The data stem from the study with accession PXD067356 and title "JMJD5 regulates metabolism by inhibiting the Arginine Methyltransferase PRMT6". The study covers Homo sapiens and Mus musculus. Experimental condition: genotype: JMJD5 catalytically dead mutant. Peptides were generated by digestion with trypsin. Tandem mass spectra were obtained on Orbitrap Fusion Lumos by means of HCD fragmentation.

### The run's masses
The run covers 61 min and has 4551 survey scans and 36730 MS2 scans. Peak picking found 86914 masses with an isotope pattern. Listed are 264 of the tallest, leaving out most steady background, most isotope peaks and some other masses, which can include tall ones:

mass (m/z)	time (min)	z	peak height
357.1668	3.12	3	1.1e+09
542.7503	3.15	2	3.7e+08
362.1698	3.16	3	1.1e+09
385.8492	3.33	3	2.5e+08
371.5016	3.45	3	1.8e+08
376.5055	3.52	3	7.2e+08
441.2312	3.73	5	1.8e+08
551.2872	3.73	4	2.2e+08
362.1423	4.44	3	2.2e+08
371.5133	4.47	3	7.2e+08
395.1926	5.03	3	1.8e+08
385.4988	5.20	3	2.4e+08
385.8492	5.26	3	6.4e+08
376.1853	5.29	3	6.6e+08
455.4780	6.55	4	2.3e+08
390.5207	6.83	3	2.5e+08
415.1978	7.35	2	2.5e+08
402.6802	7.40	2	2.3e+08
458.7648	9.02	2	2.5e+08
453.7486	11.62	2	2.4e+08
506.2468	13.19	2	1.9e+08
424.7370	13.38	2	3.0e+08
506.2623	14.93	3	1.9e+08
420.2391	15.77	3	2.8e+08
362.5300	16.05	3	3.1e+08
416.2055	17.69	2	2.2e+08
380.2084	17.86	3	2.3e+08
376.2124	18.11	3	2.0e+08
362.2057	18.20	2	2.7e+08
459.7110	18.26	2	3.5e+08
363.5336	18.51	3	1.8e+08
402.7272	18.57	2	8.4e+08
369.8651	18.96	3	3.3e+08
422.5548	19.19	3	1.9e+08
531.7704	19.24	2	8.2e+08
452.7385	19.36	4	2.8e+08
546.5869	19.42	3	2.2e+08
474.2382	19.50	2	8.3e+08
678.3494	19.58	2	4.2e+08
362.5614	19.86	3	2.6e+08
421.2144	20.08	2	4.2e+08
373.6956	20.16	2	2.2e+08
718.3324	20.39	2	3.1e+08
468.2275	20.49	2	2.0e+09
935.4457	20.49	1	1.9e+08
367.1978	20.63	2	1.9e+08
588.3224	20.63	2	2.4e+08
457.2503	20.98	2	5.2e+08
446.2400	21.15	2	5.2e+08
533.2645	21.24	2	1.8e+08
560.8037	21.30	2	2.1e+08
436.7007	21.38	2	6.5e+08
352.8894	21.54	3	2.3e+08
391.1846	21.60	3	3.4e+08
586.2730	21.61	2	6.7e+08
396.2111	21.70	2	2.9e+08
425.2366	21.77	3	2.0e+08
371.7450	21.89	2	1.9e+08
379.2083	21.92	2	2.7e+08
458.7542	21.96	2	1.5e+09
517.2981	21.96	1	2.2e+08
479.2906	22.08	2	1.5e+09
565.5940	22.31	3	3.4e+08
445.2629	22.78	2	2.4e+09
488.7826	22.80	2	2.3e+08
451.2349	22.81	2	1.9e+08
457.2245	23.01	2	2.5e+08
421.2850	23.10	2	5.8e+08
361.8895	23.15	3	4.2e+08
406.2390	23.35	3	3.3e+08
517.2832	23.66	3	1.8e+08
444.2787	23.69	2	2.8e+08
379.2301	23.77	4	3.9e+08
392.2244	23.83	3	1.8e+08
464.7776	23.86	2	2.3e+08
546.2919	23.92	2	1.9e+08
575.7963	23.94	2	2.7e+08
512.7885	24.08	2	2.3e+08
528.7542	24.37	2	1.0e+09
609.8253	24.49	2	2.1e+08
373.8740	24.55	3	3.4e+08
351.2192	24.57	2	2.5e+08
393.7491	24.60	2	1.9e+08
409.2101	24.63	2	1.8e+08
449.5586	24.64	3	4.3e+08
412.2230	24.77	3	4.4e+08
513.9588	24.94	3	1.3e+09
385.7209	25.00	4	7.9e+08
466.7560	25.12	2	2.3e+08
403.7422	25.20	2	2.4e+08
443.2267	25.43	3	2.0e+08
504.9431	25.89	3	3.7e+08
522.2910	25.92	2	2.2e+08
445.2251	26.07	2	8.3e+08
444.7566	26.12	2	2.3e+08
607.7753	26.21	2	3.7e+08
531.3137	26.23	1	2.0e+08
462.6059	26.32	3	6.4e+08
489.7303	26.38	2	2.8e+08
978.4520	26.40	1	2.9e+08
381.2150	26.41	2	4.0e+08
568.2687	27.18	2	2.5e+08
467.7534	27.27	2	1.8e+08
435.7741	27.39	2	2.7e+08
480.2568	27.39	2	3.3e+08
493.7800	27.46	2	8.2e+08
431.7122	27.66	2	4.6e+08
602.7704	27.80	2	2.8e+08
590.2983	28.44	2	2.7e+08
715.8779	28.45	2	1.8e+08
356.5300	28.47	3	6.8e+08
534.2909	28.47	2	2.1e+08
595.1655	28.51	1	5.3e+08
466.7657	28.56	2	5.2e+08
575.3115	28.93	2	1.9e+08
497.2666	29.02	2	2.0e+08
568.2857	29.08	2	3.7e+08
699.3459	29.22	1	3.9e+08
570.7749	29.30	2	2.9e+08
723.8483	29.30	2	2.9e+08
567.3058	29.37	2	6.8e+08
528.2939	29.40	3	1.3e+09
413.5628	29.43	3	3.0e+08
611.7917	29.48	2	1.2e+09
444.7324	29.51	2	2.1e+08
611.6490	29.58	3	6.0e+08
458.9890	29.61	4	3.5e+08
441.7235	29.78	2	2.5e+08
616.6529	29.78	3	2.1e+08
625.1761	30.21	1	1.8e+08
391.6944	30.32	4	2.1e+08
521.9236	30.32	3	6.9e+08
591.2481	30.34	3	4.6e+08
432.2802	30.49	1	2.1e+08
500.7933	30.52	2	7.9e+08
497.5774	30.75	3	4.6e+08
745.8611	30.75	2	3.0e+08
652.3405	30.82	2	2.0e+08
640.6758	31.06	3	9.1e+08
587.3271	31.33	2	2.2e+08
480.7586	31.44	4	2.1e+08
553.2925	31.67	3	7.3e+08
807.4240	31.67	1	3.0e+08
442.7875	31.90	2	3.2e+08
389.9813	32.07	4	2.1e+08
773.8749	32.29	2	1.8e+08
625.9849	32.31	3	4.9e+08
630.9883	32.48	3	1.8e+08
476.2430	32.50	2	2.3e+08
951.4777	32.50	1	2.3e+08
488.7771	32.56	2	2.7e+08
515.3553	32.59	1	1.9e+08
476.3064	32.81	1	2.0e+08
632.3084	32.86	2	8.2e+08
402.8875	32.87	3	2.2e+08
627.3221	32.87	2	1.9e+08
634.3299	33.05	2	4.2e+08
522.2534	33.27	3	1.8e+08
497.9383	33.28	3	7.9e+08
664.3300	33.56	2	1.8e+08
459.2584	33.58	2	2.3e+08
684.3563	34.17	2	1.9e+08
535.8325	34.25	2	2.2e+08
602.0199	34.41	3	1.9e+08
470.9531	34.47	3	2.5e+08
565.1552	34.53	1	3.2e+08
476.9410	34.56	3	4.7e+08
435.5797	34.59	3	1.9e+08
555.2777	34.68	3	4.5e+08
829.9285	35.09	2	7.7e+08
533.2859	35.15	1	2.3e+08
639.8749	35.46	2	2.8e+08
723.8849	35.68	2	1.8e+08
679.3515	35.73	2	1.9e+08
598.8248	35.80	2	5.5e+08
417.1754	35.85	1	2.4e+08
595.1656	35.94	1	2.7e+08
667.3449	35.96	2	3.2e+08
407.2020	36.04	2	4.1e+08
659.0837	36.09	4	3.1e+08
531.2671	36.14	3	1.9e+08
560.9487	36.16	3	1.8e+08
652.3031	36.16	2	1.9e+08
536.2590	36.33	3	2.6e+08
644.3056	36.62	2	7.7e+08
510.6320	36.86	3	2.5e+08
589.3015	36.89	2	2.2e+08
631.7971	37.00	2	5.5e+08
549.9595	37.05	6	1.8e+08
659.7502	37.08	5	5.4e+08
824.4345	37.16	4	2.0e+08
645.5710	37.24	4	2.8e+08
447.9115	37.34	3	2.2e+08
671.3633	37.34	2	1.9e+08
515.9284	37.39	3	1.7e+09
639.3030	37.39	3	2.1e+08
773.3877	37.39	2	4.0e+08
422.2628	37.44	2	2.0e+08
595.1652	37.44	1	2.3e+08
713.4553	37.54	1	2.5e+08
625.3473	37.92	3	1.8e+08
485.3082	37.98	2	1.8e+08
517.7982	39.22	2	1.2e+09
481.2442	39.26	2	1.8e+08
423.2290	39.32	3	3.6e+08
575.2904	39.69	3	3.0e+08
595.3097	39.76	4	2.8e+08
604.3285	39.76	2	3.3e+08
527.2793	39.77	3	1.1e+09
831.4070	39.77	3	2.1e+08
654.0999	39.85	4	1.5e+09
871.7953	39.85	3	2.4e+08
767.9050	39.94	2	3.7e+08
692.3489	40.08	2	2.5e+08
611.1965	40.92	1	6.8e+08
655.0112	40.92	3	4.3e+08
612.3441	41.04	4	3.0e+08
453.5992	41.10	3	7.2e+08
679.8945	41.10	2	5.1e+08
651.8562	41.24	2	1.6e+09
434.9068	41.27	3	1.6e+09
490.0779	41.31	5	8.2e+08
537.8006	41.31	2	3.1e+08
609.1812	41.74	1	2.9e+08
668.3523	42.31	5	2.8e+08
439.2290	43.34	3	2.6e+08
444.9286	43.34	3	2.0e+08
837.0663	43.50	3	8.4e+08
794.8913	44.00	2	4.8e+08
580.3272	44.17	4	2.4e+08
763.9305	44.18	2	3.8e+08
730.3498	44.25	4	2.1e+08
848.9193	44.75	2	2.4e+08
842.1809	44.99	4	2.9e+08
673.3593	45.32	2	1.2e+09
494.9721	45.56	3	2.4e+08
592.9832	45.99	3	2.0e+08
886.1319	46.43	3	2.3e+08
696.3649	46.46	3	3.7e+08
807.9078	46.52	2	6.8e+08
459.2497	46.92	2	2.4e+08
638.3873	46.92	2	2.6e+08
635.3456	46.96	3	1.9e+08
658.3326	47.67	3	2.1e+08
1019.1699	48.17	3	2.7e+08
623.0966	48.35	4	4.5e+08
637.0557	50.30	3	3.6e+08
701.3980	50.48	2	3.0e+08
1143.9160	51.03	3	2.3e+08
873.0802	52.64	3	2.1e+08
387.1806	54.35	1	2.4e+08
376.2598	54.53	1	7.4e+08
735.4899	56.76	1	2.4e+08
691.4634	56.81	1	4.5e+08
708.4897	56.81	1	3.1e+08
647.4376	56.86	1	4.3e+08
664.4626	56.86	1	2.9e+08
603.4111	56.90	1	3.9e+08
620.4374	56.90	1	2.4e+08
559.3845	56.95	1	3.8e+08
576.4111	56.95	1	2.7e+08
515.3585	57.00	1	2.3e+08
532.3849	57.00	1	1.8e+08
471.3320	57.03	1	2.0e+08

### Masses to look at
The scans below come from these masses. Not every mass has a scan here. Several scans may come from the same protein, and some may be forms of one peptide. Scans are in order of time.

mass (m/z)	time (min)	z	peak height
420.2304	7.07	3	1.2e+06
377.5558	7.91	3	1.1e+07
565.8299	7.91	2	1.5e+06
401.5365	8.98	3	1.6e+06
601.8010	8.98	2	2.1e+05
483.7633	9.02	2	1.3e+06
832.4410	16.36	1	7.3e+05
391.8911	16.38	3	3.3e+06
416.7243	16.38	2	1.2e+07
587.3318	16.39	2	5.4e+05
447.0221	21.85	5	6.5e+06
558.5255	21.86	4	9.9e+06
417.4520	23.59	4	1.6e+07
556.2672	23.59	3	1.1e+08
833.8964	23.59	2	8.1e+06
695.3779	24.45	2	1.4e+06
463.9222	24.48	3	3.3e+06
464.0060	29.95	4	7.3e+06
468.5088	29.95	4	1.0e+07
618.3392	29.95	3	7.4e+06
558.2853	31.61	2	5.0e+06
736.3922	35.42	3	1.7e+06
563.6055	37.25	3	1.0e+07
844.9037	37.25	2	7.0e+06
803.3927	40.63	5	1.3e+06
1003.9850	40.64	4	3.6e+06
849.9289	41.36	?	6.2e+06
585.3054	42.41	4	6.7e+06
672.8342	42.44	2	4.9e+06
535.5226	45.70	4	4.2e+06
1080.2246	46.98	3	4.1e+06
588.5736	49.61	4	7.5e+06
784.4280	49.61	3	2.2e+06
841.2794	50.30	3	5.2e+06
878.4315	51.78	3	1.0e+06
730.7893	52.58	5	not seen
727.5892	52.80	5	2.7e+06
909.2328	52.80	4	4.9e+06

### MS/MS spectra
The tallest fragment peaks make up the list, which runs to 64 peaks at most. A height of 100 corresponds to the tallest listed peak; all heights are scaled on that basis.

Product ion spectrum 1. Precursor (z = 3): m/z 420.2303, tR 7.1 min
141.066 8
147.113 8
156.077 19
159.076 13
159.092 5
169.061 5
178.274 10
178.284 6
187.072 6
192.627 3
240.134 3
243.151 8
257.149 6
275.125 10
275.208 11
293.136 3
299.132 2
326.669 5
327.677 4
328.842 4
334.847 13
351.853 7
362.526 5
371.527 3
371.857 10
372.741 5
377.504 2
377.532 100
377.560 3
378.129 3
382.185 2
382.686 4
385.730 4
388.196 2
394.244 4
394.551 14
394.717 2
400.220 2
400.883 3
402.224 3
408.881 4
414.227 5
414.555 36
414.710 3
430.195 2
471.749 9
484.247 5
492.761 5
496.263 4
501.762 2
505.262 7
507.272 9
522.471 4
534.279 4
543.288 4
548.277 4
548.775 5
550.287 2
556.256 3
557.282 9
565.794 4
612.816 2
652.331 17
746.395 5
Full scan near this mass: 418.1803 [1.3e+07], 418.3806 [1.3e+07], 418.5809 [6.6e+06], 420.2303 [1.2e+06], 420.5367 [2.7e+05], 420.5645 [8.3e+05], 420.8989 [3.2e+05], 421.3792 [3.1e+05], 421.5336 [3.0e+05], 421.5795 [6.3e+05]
Fragment matches: 147.113 y1; 746.395 y5; 192.627 b3++; 257.149 b4++; 414.710 b6++; 492.761 b7++; 543.288 y4-NH3; 507.272 y7-H2O++; 496.263 b4-NH3; 484.247 b7-NH3++; 548.277 b8-NH3++; 414.227 parent-H2O+++; 414.555 parent-NH3+++; 159.092 Imm-W; 548.775 b8-NH3++ isotope
Leading candidate: ARREWERQK
Confidence in the match: more likely than not, 70%
From: Cyclin-dependent kinase 11B (CDK11B, P21127) (or a close relative), if the peptide is right

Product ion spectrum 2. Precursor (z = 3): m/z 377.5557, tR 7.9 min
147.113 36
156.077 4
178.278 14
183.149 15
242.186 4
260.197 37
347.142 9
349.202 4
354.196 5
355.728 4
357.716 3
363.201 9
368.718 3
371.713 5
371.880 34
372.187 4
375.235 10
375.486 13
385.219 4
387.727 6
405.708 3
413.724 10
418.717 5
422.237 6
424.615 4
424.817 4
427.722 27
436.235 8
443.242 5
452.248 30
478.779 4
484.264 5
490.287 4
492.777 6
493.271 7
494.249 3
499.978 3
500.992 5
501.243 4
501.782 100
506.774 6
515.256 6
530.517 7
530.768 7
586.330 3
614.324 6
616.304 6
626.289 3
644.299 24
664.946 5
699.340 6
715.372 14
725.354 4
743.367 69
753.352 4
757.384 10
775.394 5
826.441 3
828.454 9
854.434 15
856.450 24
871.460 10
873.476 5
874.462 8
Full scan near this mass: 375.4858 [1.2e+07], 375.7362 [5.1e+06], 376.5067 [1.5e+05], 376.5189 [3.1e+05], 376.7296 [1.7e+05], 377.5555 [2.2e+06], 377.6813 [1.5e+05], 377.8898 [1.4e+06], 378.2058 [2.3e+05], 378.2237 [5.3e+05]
Fragment matches: 147.113 y1; 260.197 y2; 490.287 y4; 387.727 y6++; 452.248 y7++; 501.782 y8++; 371.713 b6++; 871.460 b7; 436.235 b7++; 492.777 b8++; 242.186 y2-H2O; 443.242 y7-H2O++; 493.271 y8-NH3++; 363.201 b6-NH3++; 854.434 b7-NH3; 427.722 b7-NH3++; 484.264 b8-NH3++; 371.880 parent-NH3+++; 385.219 internal VER; 515.256 internal ERQT
Leading candidate: KVERQTELK
Confidence in the match: almost certain, 99%
From: Polyadenylate-binding protein 1 (PABPC1, P11940) (or a close relative)

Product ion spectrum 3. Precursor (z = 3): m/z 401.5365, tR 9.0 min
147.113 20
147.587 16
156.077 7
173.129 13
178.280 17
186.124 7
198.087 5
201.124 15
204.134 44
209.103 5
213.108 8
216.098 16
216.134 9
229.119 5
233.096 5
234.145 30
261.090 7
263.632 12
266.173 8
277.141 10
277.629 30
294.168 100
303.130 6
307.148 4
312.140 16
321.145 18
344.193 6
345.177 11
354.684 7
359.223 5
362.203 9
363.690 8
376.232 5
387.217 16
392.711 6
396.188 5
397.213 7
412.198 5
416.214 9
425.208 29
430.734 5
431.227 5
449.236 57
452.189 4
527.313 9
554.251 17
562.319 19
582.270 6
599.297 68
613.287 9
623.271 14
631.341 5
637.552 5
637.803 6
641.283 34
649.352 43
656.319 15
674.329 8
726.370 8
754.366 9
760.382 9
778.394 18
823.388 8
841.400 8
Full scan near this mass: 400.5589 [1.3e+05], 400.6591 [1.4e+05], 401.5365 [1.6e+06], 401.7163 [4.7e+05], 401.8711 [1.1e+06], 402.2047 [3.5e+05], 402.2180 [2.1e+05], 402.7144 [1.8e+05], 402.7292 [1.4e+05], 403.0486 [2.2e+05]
Fragment matches: 147.113 y1; 234.145 y2; 362.203 y3; 449.236 y4; 562.319 y5; 649.352 y6; 778.394 y7; 294.168 b2; 147.587 b2++; 425.208 b3; 213.108 b3++; 554.251 b4; 277.629 b4++; 641.283 b5; 321.145 b5++; 754.366 b6; 841.400 b7; 216.134 y2-H2O; 344.193 y3-H2O; 345.177 y3-NH3; 431.227 y4-H2O; 631.341 y6-H2O; 760.382 y7-H2O; 277.141 b2-NH3; 623.271 b5-H2O; 312.140 b5-H2O++; 823.388 b7-H2O; 412.198 b7-H2O++; 266.173 a2; 397.213 a3; 613.287 a5; 726.370 a6; 173.129 internal SL-CO; 198.087 internal SQ-H2O; 201.124 internal SL; 216.098 internal SQ; 233.096 internal ME-CO; 261.090 internal ME; 303.130 internal SQS; 416.214 internal SLSQ
Leading candidate: RHMESLSQSK
Confidence in the match: almost certain, 99%
From: Enhancer of mRNA-decapping protein 3 (EDC3, Q96F86)

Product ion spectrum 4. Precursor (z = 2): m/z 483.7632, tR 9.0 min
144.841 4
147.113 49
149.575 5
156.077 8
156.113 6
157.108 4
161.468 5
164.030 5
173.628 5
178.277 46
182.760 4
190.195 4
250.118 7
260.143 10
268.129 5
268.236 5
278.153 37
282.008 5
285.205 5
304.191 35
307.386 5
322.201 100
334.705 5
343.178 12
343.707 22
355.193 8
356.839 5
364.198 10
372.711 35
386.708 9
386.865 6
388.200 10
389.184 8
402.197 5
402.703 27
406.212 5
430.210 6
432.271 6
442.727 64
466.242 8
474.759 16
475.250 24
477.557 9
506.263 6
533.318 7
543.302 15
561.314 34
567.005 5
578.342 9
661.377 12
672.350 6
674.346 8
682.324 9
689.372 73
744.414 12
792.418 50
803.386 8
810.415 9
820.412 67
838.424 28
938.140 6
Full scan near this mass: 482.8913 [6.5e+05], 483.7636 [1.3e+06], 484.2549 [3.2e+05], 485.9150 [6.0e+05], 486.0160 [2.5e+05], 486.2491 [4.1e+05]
Fragment matches: 147.113 y1; 278.153 y2; 406.212 y3; 268.129 y4++; 682.324 y5; 810.415 y6; 285.205 b2; 432.271 b3; 561.314 b4; 689.372 b5; 820.412 b6; 260.143 y2-H2O; 388.200 y3-H2O; 389.184 y3-NH3; 543.302 b4-H2O; 672.350 b5-NH3; 803.386 b6-NH3; 402.197 b6-NH3++; 533.318 a4; 661.377 a5; 792.418 a6; 474.759 parent-H2O++; 475.250 parent-NH3++
Leading candidate: RKFEQMK
Confidence in the match: almost certain, 99%
From: Polyadenylate-binding protein 1 (PABPC1, P11940)

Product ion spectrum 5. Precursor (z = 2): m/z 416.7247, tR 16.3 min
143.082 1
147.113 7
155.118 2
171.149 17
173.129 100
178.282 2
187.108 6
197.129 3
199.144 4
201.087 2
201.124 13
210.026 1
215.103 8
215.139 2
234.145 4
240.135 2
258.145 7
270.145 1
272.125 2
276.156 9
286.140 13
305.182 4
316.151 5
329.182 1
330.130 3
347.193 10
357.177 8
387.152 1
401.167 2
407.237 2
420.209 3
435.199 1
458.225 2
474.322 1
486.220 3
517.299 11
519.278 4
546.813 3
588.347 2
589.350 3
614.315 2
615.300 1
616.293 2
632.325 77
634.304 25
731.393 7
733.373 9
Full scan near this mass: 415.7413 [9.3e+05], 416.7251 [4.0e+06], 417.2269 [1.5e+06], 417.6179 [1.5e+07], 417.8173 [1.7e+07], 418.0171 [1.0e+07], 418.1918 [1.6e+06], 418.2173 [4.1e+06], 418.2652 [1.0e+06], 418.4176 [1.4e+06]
Fragment matches: 147.113 y1; 276.156 y2; 347.193 y3; 517.299 y5; 632.325 y6; 731.393 y7; 201.124 b2; 316.151 b3; 258.145 y2-H2O; 329.182 y3-H2O; 614.315 y6-H2O; 615.300 y6-NH3; 173.129 a2; 143.082 internal AA; 187.108 internal VD-CO; 201.087 internal AE; 215.103 internal VD; 272.125 internal AAE; 286.140 internal DVA; 357.177 internal DVAA
Leading candidate: TVDVAAEK
Confidence in the match: highly likely, 90%

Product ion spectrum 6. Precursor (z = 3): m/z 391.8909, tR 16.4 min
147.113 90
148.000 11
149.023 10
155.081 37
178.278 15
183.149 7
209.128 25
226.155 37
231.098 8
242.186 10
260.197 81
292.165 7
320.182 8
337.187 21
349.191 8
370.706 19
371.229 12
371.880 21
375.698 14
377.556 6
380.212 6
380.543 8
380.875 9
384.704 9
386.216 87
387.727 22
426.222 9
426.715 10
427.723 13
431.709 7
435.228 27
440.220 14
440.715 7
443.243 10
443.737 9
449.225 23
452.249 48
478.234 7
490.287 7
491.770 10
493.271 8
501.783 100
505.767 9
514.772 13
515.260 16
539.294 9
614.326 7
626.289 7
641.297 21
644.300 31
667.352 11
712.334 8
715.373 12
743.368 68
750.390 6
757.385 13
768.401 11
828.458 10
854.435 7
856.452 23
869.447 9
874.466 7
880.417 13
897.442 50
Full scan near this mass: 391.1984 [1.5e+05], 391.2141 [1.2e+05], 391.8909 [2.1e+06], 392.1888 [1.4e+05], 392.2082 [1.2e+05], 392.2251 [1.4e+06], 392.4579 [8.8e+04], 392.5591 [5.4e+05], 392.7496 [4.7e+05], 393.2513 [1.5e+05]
Against scan 2, the neutral mass is about 43.01 Da heavier. Shared peaks include that scan's y1, y2, y4, y6++, y7++ and y8++.
Fragment matches: 147.113 y1; 260.197 y2; 490.287 y4; 387.727 y6++; 452.249 y7++; 501.783 y8++; 242.186 y2-H2O; 371.229 y3-H2O; 443.243 y7-H2O++; 443.737 y7-NH3++; 493.271 y8-NH3++; 539.294 b4-NH3; 667.352 b5-NH3; 768.401 b6-NH3; 384.704 b6-NH3++; 897.442 b7-NH3; 449.225 b7-NH3++; 505.767 b8-NH3++; 386.216 parent-NH3+++; 231.098 internal TE; 515.260 internal ERQT
Leading candidate: (+43.01)-KVERQTELK
Confidence in the match: highly likely, 90%
From: Polyadenylate-binding protein 1 (PABPC1, P11940) (or a close relative)

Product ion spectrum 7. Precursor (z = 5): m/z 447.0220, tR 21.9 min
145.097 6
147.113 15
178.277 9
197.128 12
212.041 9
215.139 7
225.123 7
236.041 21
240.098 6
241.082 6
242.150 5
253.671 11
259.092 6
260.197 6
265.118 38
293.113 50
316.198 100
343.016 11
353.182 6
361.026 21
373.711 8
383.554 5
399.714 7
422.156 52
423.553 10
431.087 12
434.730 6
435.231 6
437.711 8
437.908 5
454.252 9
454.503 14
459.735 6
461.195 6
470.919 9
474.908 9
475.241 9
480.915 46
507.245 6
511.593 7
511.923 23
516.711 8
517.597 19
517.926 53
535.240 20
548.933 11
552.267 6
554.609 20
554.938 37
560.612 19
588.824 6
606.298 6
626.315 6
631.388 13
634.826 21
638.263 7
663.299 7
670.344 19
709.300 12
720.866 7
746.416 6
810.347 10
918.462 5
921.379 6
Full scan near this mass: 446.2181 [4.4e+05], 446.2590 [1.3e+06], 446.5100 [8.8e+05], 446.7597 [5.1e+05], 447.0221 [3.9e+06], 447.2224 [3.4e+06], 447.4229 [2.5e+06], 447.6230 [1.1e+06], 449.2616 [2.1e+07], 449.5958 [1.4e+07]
Fragment matches: 147.113 y1; 631.388 y5; 316.198 y5++; 746.416 y6; 373.711 y6++; 918.462 y8; 459.735 y8++; 634.826 y11++; 423.553 y11+++; 670.344 y12++; 720.866 y13++; 480.915 y13+++; 293.113 b2; 422.156 b3; 535.240 b4; 663.299 b5; 626.315 y11-NH3++; 265.118 a2; 507.245 a4; 241.082 internal EE-H2O; 242.150 internal LQ; 259.092 internal EE
Leading candidate: YEELQQTAGRHGDDLRNTK
Confidence in the match: almost certain, 99%
From: Keratin, type II cytoskeletal 5 (KRT5, P13647) (or a close relative), a common contaminant

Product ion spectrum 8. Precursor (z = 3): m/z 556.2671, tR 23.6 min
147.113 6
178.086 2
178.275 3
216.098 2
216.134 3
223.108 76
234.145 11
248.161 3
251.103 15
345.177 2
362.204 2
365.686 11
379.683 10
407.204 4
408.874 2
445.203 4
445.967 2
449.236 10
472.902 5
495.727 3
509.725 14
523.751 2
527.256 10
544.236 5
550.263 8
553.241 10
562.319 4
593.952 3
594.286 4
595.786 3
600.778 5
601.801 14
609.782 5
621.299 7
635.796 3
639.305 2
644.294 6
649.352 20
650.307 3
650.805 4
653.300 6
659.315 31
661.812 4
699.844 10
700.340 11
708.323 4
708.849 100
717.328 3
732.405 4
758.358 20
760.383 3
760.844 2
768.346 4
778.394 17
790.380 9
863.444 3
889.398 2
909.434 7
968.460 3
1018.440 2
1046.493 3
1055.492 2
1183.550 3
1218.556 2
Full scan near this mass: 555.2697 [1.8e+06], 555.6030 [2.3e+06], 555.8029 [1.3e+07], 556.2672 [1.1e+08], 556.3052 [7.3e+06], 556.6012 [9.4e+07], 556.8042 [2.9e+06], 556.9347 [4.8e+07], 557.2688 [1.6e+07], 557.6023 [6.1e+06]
Against scan 3, the neutral mass is about 464.19 Da heavier. Recurring here: that scan's y1, y2, y3, y4, y5, y6 and y7. Moved by the same mass, divided by the ion's charge: scan 3's b2 to 758.358 (b6 here), b2++ to 379.683 (b6++ here), b3 to 889.398 (b7 here), b3++ to 445.203 (b7++ here), b4 to 1018.440 (b8 here).
Fragment matches: 147.113 y1; 234.145 y2; 362.204 y3; 449.236 y4; 562.319 y5; 649.352 y6; 778.394 y7; 909.434 y8; 1046.493 y9; 523.751 y9++; 601.801 y10++; 659.315 y11++; 708.849 y12++; 472.902 y12+++; 790.380 y13++; 527.256 y13+++; 251.103 b2; 621.299 b5; 758.358 b6; 379.683 b6++; 889.398 b7; 445.203 b7++; 1018.440 b8; 509.725 b8++; 553.241 b9++; 1218.556 b10; 609.782 b10++; 653.300 b11++; 717.328 b12++; 760.844 b13++; 216.134 y2-H2O; 345.177 y3-NH3; 760.383 y7-H2O; 650.307 y11-H2O++; 650.805 y11-NH3++; 699.844 y12-H2O++; 700.340 y12-NH3++; 544.236 b9-H2O++; 600.778 b10-H2O++; 644.294 b11-H2O++; 708.323 b12-H2O++; 223.108 a2; 550.263 parent-H2O+++; 216.098 internal SQ
Leading candidate: SYVDRHMESLSQSK
Confidence in the match: almost certain, 99%
From: Enhancer of mRNA-decapping protein 3 (EDC3, Q96F86)

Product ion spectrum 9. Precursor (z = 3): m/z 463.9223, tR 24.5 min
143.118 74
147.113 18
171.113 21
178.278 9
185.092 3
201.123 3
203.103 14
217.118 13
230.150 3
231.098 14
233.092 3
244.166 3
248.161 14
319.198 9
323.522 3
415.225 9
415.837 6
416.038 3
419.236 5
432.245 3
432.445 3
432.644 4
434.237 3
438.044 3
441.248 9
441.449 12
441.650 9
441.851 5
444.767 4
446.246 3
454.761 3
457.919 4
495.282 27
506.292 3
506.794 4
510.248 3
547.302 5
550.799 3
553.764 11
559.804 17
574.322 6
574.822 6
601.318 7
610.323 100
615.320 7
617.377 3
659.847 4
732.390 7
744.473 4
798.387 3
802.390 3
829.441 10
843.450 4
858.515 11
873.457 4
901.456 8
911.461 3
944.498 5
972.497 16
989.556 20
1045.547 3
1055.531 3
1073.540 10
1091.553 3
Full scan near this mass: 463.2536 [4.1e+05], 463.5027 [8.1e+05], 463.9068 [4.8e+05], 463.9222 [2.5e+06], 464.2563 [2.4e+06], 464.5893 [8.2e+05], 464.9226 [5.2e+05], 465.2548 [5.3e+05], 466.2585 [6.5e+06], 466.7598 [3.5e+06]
Fragment matches: 147.113 y1; 248.161 y2; 319.198 y3; 744.473 y7; 858.515 y8; 989.556 y9; 495.282 y9++; 559.804 y10++; 610.323 y11++; 171.113 b2; 972.497 b9; 230.150 y2-H2O; 201.123 y4-NH3++; 550.799 y10-H2O++; 601.318 y11-H2O++; 143.118 a2; 244.166 a3; 944.498 a9; 457.919 parent-H2O+++; 203.103 internal TE-CO; 231.098 internal TE
Leading candidate: AVTEMNGRIVATK
Confidence in the match: almost certain, 99%
From: Polyadenylate-binding protein 1 (PABPC1, P11940) (or a close relative)

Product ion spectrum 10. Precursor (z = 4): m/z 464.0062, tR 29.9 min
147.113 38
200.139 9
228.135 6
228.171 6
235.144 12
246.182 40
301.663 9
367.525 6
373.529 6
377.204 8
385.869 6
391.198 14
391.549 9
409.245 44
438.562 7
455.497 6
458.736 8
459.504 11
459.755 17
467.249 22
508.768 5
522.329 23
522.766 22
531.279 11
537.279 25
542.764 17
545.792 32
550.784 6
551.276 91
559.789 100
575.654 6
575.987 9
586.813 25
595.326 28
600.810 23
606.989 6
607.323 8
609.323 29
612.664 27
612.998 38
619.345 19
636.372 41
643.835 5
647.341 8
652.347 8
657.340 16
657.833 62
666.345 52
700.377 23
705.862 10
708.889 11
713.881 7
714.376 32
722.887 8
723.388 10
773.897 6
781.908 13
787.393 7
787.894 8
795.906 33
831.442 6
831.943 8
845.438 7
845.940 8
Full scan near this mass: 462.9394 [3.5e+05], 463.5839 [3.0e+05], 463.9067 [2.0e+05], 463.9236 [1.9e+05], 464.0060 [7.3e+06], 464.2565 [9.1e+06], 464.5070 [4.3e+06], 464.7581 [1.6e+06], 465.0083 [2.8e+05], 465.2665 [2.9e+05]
Fragment matches: 147.113 y1; 246.182 y2; 409.245 y3; 522.329 y4; 636.372 y5; 575.654 y14+++; 467.249 b7++; 531.279 b8++; 559.789 b9++; 373.529 b9+++; 609.323 b10++; 666.345 b11++; 722.887 b12++; 228.171 y2-H2O; 619.345 y5-NH3; 377.204 b6-NH3++; 458.736 b7-NH3++; 522.766 b8-NH3++; 550.784 b9-H2O++; 551.276 b9-NH3++; 600.810 b10-NH3++; 657.340 b11-H2O++; 657.833 b11-NH3++; 713.881 b12-H2O++; 714.376 b12-NH3++; 795.906 b13-NH3++; 845.438 b14-NH3++; 459.504 parent-H2O++++; 459.755 parent-NH3++++; 200.139 internal NL-CO; 228.135 internal NL; 391.198 internal NLY; 575.987 y14+++ isotope; 723.388 b12++ isotope; 845.940 b14-NH3++ isotope
Leading candidate: QDRITRYQGVNLYVK
Confidence in the match: almost certain, 99%
From: Polyadenylate-binding protein 1 (PABPC1, P11940)

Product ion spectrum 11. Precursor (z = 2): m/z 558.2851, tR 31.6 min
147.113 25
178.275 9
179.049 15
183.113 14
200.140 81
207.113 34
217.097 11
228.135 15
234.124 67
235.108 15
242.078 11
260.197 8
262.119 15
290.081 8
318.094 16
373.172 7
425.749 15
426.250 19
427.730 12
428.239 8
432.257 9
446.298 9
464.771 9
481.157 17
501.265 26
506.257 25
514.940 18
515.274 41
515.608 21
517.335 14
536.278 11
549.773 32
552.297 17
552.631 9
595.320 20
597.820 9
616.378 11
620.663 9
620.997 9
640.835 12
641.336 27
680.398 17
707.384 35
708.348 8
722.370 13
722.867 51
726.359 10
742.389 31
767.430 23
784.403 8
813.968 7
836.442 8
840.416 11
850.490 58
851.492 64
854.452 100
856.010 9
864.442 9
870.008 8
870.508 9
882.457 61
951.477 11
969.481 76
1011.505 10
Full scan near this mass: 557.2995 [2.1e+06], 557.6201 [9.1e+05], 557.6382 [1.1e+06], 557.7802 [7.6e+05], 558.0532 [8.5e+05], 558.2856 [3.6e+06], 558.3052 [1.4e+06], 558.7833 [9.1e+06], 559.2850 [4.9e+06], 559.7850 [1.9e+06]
Fragment matches: 147.113 y1; 707.384 y6; 854.452 y7; 427.730 y7++; 501.265 y8++; 262.119 b2; 840.416 b7; 836.442 y7-H2O; 234.124 a2; 549.773 parent-NH3++
Leading candidate: NFFGRAFEK
Confidence in the match: more likely than not, 75%
From: Cell division control protein 45 homolog (CDC45, O75419), if the peptide is right
Another precursor seems to contribute: FSDSYASVIK/2 at m/z 558.78, with 235.108 b2; 260.197 y2; 446.298 y4; 517.335 y5; 680.398 y6; 767.430 y7; 882.457 y8

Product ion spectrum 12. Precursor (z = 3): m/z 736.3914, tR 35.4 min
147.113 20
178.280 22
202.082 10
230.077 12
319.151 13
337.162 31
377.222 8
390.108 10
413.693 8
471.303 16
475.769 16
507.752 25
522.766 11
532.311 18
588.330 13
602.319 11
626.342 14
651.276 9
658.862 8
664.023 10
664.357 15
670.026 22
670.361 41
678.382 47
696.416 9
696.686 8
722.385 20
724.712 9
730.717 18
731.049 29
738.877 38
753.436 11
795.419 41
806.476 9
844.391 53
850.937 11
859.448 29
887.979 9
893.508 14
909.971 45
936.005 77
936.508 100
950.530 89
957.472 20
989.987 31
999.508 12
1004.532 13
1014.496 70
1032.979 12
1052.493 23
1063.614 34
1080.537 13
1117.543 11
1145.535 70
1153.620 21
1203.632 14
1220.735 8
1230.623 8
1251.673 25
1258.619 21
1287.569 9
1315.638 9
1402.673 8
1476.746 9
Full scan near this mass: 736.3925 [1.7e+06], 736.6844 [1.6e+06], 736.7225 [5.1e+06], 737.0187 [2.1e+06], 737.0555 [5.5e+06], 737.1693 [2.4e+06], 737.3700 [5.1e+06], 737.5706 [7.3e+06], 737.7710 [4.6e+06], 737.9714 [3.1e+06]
Fragment matches: 147.113 y1; 651.276 y6; 936.005 y17++; 1004.532 y18++; 670.026 y18+++; 337.162 b3; 1230.623 y11-NH3; 319.151 b3-H2O; 730.717 parent-NH3+++; 670.361 y18+++ isotope; 731.049 parent-NH3+++ isotope; 936.508 y17++ isotope
Leading candidate: AQHPNIVTVREIVVGSNMDK
Confidence in the match: about even, 60%
From: Cyclin-dependent kinase 11B (CDK11B, P21127) (or a close relative), if the peptide is right

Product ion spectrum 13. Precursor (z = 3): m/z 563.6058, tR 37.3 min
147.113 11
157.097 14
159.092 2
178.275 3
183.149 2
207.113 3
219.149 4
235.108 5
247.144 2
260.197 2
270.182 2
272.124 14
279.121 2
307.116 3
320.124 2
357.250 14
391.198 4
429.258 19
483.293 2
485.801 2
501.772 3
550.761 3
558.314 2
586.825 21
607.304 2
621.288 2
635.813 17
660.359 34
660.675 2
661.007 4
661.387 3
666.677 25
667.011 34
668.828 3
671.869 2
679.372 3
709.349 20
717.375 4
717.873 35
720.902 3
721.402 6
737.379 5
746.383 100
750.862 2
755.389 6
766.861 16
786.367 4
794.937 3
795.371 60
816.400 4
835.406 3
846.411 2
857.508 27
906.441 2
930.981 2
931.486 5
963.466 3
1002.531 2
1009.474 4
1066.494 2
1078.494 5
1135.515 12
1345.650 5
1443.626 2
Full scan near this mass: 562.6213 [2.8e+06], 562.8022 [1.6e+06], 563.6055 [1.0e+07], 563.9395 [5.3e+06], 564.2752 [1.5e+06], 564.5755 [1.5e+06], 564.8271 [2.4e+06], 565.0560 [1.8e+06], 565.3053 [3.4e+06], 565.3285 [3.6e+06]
Fragment matches: 147.113 y1; 260.197 y2; 357.250 y3; 550.761 y9++; 607.304 y10++; 635.813 y11++; 709.349 y12++; 766.861 y13++; 795.371 y14++; 157.097 b2; 272.124 b3; 483.293 y5-H3PO4; 1002.531 y9-H3PO4; 501.772 y9-H3PO4++; 558.314 y10-H3PO4++; 586.825 y11-H3PO4++; 660.359 y12-H3PO4++; 717.873 y13-H3PO4++; 746.383 y14-H3PO4++; 786.367 y14-H2O++; 320.124 internal GDF
Leading candidate: VGDFGLAREYGS(+79.97)PLK
Confidence in the match: highly likely, 95%
From: Cyclin-dependent kinase 11B (CDK11B, P21127) (or a close relative)

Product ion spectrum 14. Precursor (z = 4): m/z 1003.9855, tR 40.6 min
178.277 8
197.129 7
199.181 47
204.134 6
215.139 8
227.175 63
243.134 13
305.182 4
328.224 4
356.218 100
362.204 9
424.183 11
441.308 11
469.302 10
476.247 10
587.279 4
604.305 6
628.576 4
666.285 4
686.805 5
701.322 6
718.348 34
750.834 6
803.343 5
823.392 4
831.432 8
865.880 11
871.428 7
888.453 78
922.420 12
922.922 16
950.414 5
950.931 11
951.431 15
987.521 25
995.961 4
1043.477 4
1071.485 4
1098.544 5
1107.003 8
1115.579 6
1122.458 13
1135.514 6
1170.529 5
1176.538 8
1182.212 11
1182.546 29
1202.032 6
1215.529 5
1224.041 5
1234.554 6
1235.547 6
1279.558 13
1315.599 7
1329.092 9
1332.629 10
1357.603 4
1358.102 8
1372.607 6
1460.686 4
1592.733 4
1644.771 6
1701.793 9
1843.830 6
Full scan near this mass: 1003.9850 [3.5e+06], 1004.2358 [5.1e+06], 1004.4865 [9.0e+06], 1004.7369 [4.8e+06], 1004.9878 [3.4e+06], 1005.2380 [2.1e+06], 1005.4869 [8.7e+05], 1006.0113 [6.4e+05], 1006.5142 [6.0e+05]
Fragment matches: 204.134 y2; 305.182 y3; 362.204 y4; 476.247 y5; 604.305 y6; 718.348 y7; 831.432 y8; 888.453 y9; 987.521 y10; 1115.579 y11; 1332.629 y13; 1460.686 y15; 1644.771 y17; 1701.793 y18; 1182.212 y35+++; 227.175 b2; 356.218 b3; 469.302 b4; 587.279 y6-NH3; 701.322 y7-NH3; 871.428 y9-NH3; 1098.544 y11-NH3; 1315.599 y13-NH3; 199.181 a2; 328.224 a3; 441.308 a4; 215.139 internal LE-CO; 243.134 internal LE; 424.183 internal PGPGD; 1182.546 y35+++ isotope
Leading candidate: ILEIPGPGDNQHFGDLHQTELGPSGAGC(+57.02)QVGINQNGTGK
Confidence in the match: highly likely, 90%
From: Enhancer of mRNA-decapping protein 3 (EDC3, Q96F86)

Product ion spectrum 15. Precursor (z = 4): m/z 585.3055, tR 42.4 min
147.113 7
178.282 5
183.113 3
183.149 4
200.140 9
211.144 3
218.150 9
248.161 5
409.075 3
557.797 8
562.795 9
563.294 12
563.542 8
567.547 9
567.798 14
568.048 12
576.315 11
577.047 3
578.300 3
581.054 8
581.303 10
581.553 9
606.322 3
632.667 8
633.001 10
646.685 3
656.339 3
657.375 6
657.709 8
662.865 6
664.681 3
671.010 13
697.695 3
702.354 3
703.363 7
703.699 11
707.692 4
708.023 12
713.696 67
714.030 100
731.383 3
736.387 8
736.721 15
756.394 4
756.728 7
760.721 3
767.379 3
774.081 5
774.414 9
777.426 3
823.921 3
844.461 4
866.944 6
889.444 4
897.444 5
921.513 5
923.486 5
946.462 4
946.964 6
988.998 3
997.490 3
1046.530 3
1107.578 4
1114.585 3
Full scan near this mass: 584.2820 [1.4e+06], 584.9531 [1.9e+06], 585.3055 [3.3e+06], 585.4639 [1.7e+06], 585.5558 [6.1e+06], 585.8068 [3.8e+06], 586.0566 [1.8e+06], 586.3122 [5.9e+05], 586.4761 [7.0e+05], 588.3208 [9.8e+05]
Fragment matches: 147.113 y1; 248.161 y2; 632.667 y15+++; 671.010 y16+++; 713.696 y17+++; 756.394 y18+++; 567.547 y18++++; 200.140 b2; 866.944 b14++; 578.300 b14+++; 923.486 b15++; 697.695 b17+++; 997.490 y16-NH3++; 183.113 b2-NH3; 581.054 parent-NH3++++; 567.798 y18++++ isotope; 568.048 y18++++ 2nd isotope; 581.303 parent-NH3++++ isotope; 581.553 parent-NH3++++ 2nd isotope; 633.001 y15+++ isotope; 714.030 y17+++ isotope; 756.728 y18+++ isotope
Leading candidate: AKQDMARLLREYQELMNTK
Confidence in the match: almost certain, 99%
From: Keratin, type II cytoskeletal 5 (KRT5, P13647) (or a close relative), a common contaminant

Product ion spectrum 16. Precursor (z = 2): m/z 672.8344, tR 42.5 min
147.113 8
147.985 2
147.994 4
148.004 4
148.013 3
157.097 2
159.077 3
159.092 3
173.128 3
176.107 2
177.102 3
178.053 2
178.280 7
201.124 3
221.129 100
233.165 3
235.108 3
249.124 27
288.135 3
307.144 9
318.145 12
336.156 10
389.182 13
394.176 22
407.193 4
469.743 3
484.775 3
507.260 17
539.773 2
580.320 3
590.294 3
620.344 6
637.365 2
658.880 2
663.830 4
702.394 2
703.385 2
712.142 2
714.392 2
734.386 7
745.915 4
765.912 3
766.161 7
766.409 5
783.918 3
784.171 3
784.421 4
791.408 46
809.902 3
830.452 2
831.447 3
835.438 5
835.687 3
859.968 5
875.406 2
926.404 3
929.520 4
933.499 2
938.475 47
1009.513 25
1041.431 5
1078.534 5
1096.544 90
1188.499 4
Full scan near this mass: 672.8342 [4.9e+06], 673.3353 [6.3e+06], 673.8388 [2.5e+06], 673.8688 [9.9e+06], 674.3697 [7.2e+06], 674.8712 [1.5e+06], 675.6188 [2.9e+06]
Fragment matches: 147.113 y1; 307.144 y2; 394.176 y3; 507.260 y4; 620.344 y5; 734.386 y6; 791.408 y7; 938.475 y8; 469.743 y8++; 1009.513 y9; 1096.544 y10; 249.124 b2; 336.156 b3; 407.193 b4; 1078.534 y10-H2O; 539.773 y10-H2O++; 318.145 b3-H2O; 389.182 b4-H2O; 221.129 a2; 663.830 parent-H2O++; 159.077 internal SA; 173.128 internal LS-CO; 201.124 internal LS; 235.108 internal FS
Leading candidate: TFSAFGNILSC(+57.02)K
Confidence in the match: almost certain, 99%
From: Polyadenylate-binding protein 1 (PABPC1, P11940) (or a close relative)

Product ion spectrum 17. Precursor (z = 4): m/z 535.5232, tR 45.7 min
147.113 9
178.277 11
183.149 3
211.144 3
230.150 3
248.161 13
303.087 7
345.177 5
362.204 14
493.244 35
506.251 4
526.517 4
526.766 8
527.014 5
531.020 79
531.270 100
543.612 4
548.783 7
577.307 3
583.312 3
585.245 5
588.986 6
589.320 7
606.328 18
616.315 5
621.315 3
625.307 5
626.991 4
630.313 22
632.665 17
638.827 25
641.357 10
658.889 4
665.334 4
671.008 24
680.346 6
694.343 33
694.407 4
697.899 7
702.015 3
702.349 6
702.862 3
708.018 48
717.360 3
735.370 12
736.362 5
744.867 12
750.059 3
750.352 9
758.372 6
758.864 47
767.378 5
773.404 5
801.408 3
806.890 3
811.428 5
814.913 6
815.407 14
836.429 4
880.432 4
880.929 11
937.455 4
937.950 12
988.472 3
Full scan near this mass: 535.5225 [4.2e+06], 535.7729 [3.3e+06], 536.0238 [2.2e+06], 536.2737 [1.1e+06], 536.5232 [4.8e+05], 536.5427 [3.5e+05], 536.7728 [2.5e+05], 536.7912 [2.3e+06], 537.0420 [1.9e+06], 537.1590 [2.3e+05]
Relative to scan 15, this peptide measures about 199.13 Da lighter. The peaks in common include scan 15's y1, y2, y15+++ and y16+++. Shifted by that mass, divided by the ion's charge: that scan's b14++ to 767.378 (b12++ here).
Fragment matches: 147.113 y1; 248.161 y2; 362.204 y3; 493.244 y4; 606.328 y5; 735.370 y6; 588.986 y14+++; 632.665 y15+++; 671.008 y16+++; 638.827 b10++; 702.862 b11++; 767.378 b12++; 230.150 y2-H2O; 345.177 y3-NH3; 717.360 y6-H2O; 585.245 b5-NH3; 548.783 b9-NH3++; 630.313 b10-NH3++; 694.343 b11-NH3++; 758.372 b12-H2O++; 758.864 b12-NH3++; 814.913 b13-H2O++; 815.407 b13-NH3++; 880.432 b14-H2O++; 880.929 b14-NH3++; 937.455 b15-H2O++; 937.950 b15-NH3++; 988.472 b16-NH3++; 531.020 parent-H2O++++; 531.270 parent-NH3++++; 589.320 y14+++ isotope
Leading candidate: QDMARLLREYQELMNTK
Confidence in the match: almost certain, 99%
From: Keratin, type II cytoskeletal 5 (KRT5, P13647) (or a close relative), a common contaminant

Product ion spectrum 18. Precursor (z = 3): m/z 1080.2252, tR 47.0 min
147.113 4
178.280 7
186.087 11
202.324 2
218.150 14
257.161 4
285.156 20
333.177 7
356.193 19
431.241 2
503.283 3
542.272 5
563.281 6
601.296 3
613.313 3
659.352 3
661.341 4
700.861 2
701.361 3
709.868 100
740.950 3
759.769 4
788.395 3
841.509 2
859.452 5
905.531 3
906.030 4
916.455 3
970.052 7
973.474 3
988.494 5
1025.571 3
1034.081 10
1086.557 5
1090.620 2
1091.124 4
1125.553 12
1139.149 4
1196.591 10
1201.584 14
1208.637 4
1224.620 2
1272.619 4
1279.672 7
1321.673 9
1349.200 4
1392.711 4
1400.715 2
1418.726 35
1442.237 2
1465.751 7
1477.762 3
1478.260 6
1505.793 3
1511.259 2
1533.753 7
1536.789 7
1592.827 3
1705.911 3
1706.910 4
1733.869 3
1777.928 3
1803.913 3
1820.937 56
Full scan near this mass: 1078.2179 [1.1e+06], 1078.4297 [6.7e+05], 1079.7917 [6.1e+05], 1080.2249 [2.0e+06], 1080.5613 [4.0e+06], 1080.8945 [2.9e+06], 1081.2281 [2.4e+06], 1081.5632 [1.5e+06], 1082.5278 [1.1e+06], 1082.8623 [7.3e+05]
Fragment matches: 147.113 y1; 218.150 y2; 333.177 y3; 503.283 y5; 859.452 y8; 988.494 y9; 1224.620 y11; 1321.673 y12; 661.341 y12++; 1418.726 y13; 709.868 y13++; 1533.753 y14; 1733.869 y16; 1349.200 y25++; 1442.237 y26++; 1477.762 y27++; 186.087 b2; 285.156 b3; 356.193 b4; 542.272 b5; 613.313 b6; 1125.553 b10; 563.281 b10++; 1196.591 b11; 1392.711 b13; 1505.793 b14; 1592.827 b15; 1705.911 b16; 1820.937 b17; 1511.259 b28++; 1400.715 y13-H2O; 700.861 y13-H2O++; 1803.913 b17-NH3; 257.161 a3; 431.241 internal PPVH; 659.352 internal PPVHEV; 701.361 y13-H2O++ isotope; 1478.260 y27++ isotope; 1706.910 b16 isotope
Leading candidate: (+43.01)-AAVAWANQNRAPVLSIDPPVHEVEQGIDAK
Confidence in the match: more likely than not, 75%
From: Enhancer of mRNA-decapping protein 3 (EDC3, Q96F86), if the peptide is right

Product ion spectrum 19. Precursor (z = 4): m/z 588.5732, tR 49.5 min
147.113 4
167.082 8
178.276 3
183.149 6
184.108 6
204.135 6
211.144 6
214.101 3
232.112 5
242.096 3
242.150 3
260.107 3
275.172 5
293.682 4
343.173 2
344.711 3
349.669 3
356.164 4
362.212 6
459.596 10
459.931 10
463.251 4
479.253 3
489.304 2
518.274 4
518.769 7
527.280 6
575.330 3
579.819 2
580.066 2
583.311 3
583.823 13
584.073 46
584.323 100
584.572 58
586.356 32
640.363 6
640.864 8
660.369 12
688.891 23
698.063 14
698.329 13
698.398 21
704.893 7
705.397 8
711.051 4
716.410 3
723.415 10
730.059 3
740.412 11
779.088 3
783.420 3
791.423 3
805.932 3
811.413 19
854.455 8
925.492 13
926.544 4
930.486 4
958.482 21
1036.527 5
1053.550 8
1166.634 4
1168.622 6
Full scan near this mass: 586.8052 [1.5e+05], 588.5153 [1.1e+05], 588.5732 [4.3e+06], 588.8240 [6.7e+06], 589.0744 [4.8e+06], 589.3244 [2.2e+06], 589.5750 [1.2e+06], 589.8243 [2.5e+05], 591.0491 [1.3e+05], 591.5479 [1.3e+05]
Fragment matches: 147.113 y1; 204.135 y2; 275.172 y3; 489.304 y5; 586.356 y6; 293.682 y6++; 723.415 y7; 362.212 y7++; 854.455 y8; 925.492 y9; 463.251 y9++; 1053.550 y10; 527.280 y10++; 1166.634 y11; 583.823 y11++; 640.363 y12++; 688.891 y13++; 459.596 y13+++; 660.369 y18+++; 698.063 y19+++; 260.107 b2; 1036.527 y10-NH3; 518.274 y10-H2O++; 518.769 y10-NH3++; 242.096 b2-H2O; 356.164 b3-NH3; 698.329 b6-NH3; 349.669 b6-NH3++; 811.413 b7-NH3; 958.482 b8-NH3; 479.253 b8-H2O++; 1168.622 b10-NH3; 640.864 b11-H2O++; 704.893 b12-H2O++; 740.412 b13-H2O++; 805.932 b14-H2O++; 232.112 a2; 584.073 parent-H2O++++; 584.323 parent-NH3++++; 183.149 internal PL-CO; 211.144 internal PL; 242.150 internal IQ; 343.173 internal GER; 459.931 y13+++ isotope; 584.572 parent-NH3++++ isotope; 698.398 y19+++ isotope; 705.397 b12-H2O++ isotope
Leading candidate: QMLGERLFPLIQAMHPTLAGK
Confidence in the match: almost certain, 99%
From: Polyadenylate-binding protein 1 (PABPC1, P11940) (or a close relative)

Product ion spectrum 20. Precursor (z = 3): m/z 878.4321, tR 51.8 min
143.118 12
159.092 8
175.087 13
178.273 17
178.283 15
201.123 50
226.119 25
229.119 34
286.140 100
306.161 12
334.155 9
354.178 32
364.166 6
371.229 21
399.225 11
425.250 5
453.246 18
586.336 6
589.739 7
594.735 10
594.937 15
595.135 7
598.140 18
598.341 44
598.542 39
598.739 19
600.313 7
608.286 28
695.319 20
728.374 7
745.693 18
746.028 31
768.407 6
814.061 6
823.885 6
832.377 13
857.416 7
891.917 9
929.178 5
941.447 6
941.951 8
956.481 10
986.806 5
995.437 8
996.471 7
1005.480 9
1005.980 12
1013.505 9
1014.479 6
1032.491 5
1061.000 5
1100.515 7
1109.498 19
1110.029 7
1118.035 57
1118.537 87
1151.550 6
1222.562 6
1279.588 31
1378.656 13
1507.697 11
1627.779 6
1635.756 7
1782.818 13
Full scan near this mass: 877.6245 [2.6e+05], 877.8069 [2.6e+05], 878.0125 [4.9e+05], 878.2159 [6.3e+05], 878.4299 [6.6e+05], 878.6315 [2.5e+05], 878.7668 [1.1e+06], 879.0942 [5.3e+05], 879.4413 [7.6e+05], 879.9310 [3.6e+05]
Fragment matches: 364.166 y3; 608.286 y5; 695.319 y6; 832.377 y7; 995.437 y8; 1222.562 y10; 1279.588 y11; 1378.656 y12; 1507.697 y13; 1635.756 y14; 1782.818 y15; 891.917 y15++; 941.447 y16++; 1005.480 y17++; 1118.035 y19++; 229.119 b2; 286.140 b3; 399.225 b4; 1013.505 b18++; 996.471 y17-H2O++; 1061.000 y18-NH3++; 201.123 a2; 371.229 a4; 226.119 internal PQ; 354.178 internal PQQ; 453.246 internal PQQV; 600.313 internal PQQVF; 728.374 internal PQQVFQ; 941.951 y16++ isotope; 1005.980 y17++ isotope; 1118.537 y19++ isotope
Leading candidate: DIGIPQQVFQEVGINYHSPFGC(+57.02)K
Confidence in the match: almost certain, 99%
From: Enhancer of mRNA-decapping protein 3 (EDC3, Q96F86)

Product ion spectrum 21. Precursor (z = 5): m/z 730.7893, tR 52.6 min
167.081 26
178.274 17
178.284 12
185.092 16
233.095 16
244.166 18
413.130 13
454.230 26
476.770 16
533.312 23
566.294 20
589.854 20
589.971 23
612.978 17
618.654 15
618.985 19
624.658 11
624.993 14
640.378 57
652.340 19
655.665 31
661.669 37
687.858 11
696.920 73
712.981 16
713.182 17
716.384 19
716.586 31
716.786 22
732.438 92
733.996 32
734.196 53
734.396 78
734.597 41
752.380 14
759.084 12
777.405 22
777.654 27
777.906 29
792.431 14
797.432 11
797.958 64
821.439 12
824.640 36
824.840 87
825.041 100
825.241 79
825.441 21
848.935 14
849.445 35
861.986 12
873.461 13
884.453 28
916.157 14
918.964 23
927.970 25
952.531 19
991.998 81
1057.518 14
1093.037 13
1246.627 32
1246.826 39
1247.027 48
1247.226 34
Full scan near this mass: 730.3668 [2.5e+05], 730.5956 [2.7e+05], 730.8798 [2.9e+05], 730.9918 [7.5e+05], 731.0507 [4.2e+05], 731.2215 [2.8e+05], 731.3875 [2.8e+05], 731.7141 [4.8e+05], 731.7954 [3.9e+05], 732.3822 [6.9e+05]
Fragment matches: 244.166 y2; 952.531 y9; 476.770 y9++; 533.312 y10++; 589.854 y11++; 640.378 y12++; 696.920 y13++; 732.438 y14++; 797.958 y15++; 861.986 y16++
Leading candidate: HGLTLERRLEM(+15.99)TGVC(+57.02)ASQMALTLLGGPNRLNPK
Confidence in the match: more likely than not, 75%
Other contenders: HGLTLERRLEMTGVC(+57.02)ASQM(+15.99)ALTLLGGPNRLNPK - less likely, 15%
From: Enhancer of mRNA-decapping protein 3 (EDC3, Q96F86)

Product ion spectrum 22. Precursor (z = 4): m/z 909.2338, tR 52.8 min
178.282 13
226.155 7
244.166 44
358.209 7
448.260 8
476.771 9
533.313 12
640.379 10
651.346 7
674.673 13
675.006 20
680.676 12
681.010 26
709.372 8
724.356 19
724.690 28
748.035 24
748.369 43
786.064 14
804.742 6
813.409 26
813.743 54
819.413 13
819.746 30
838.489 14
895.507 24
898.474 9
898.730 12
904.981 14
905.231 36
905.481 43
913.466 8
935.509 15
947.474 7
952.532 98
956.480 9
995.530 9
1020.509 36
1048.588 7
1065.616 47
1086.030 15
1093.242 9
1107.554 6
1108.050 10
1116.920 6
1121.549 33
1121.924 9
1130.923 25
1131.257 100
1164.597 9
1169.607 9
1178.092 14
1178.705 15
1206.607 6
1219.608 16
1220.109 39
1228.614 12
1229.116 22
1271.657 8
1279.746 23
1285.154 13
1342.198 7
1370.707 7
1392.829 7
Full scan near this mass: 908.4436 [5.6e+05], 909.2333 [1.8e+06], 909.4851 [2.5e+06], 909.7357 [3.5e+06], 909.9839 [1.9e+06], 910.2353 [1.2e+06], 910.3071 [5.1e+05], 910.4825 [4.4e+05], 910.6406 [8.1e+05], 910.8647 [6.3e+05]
Fragment matches: 244.166 y2; 358.209 y3; 838.489 y7; 895.507 y8; 448.260 y8++; 952.532 y9; 476.771 y9++; 1065.616 y10; 533.313 y10++; 1178.705 y11; 1279.746 y12; 640.379 y12++; 1392.829 y13; 651.346 b6; 956.480 b17++; 1020.509 b18++; 680.676 b18+++; 1086.030 b19++; 724.356 b19+++; 1121.549 b20++; 748.035 b20+++; 1178.092 b21++; 1228.614 b22++; 819.413 b22+++; 1285.154 b23++; 1130.923 b31+++; 226.155 y2-H2O; 935.509 y9-NH3; 1048.588 y10-NH3; 1206.607 y23-NH3++; 947.474 b17-H2O++; 1219.608 b22-H2O++; 1220.109 b22-NH3++; 904.981 parent-NH3++++; 681.010 b18+++ isotope; 724.690 b19+++ isotope; 748.369 b20+++ isotope; 819.746 b22+++ isotope; 905.231 parent-NH3++++ isotope; 905.481 parent-NH3++++ 2nd isotope; 1229.116 b22++ isotope
Leading candidate: HGLTLERRLEMTGVC(+57.02)ASQMALTLLGGPNRLNPK
Confidence in the match: highly likely, 90%
From: Enhancer of mRNA-decapping protein 3 (EDC3, Q96F86)

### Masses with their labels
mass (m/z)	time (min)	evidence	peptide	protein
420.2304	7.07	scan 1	ARREWERQK (uncertain)	CDK11B (or a close relative), if the peptide is right
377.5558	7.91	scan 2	KVERQTELK	PABPC1 (or a close relative)
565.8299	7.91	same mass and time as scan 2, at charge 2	KVERQTELK	PABPC1 (or a close relative)
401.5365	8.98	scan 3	RHMESLSQSK	EDC3
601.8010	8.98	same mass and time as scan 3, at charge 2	RHMESLSQSK	EDC3
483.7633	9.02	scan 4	RKFEQMK	PABPC1
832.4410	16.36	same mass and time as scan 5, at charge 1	TVDVAAEK	-
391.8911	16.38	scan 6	(+43.01)-KVERQTELK	PABPC1 (or a close relative)
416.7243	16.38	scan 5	TVDVAAEK	-
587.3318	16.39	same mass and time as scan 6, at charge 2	(+43.01)-KVERQTELK	PABPC1 (or a close relative)
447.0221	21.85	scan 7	YEELQQTAGRHGDDLRNTK	KRT5 (or a close relative), a contaminant
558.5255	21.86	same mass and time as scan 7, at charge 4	YEELQQTAGRHGDDLRNTK	KRT5 (or a close relative), a contaminant
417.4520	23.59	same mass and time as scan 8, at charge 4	SYVDRHMESLSQSK	EDC3
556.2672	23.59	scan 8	SYVDRHMESLSQSK	EDC3
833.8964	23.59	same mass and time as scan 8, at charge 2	SYVDRHMESLSQSK	EDC3
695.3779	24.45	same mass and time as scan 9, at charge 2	AVTEMNGRIVATK	PABPC1 (or a close relative)
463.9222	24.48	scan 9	AVTEMNGRIVATK	PABPC1 (or a close relative)
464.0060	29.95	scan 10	QDRITRYQGVNLYVK	PABPC1
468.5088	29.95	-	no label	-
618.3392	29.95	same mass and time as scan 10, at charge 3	QDRITRYQGVNLYVK	PABPC1
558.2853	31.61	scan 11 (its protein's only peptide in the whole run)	NFFGRAFEK (uncertain)	CDC45, if the peptide is right (rests on one peptide)
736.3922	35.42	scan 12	AQHPNIVTVREIVVGSNMDK (uncertain)	CDK11B (or a close relative), if the peptide is right
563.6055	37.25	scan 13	VGDFGLAREYGS(+79.97)PLK	CDK11B (or a close relative)
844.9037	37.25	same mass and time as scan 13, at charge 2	VGDFGLAREYGS(+79.97)PLK	CDK11B (or a close relative)
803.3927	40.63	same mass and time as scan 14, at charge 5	ILEIPGPGDNQHFGDLHQTELGPSGAGC(+57.02)QVGINQNGTGK	EDC3
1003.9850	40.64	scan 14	ILEIPGPGDNQHFGDLHQTELGPSGAGC(+57.02)QVGINQNGTGK	EDC3
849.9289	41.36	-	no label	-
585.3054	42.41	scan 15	AKQDMARLLREYQELMNTK	KRT5 (or a close relative), a contaminant
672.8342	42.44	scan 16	TFSAFGNILSC(+57.02)K	PABPC1 (or a close relative)
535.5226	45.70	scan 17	QDMARLLREYQELMNTK	KRT5 (or a close relative), a contaminant
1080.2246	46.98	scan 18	(+43.01)-AAVAWANQNRAPVLSIDPPVHEVEQGIDAK (uncertain)	EDC3, if the peptide is right
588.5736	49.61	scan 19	QMLGERLFPLIQAMHPTLAGK	PABPC1 (or a close relative)
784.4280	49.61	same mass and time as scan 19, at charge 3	QMLGERLFPLIQAMHPTLAGK	PABPC1 (or a close relative)
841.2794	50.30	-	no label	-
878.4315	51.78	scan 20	DIGIPQQVFQEVGINYHSPFGC(+57.02)K	EDC3
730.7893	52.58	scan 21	HGLTLERRLEM(+15.99)TGVC(+57.02)ASQMALTLLGGPNRLNPK (site uncertain)	EDC3
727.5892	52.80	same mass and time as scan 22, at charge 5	HGLTLERRLEMTGVC(+57.02)ASQMALTLLGGPNRLNPK	EDC3
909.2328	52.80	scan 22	HGLTLERRLEMTGVC(+57.02)ASQMALTLLGGPNRLNPK	EDC3

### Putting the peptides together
- Scans 2, 4, 6, 9, 10, 16 and 19: 6 peptides of Polyadenylate-binding protein 1 (PABPC1, P11940). These scans cover residues 118-129, 269-299, 349-361 and 560-580 of its 636 residues. 4 of the peptides could also come from a close relative.
- Scans 3, 8, 14, 20, 21 and 22: 5 peptides of Enhancer of mRNA-decapping protein 3 (EDC3, Q96F86). These scans cover residues 64-102, 140-153, 297-329 and 478-500 of its 508 residues. Scan 18 may belong here too.
- Scans 7, 15 and 17: 3 peptides of Keratin, type II cytoskeletal 5 (KRT5, P13647), a common contaminant. These scans cover residues 365-383 and 442-460 of its 590 residues.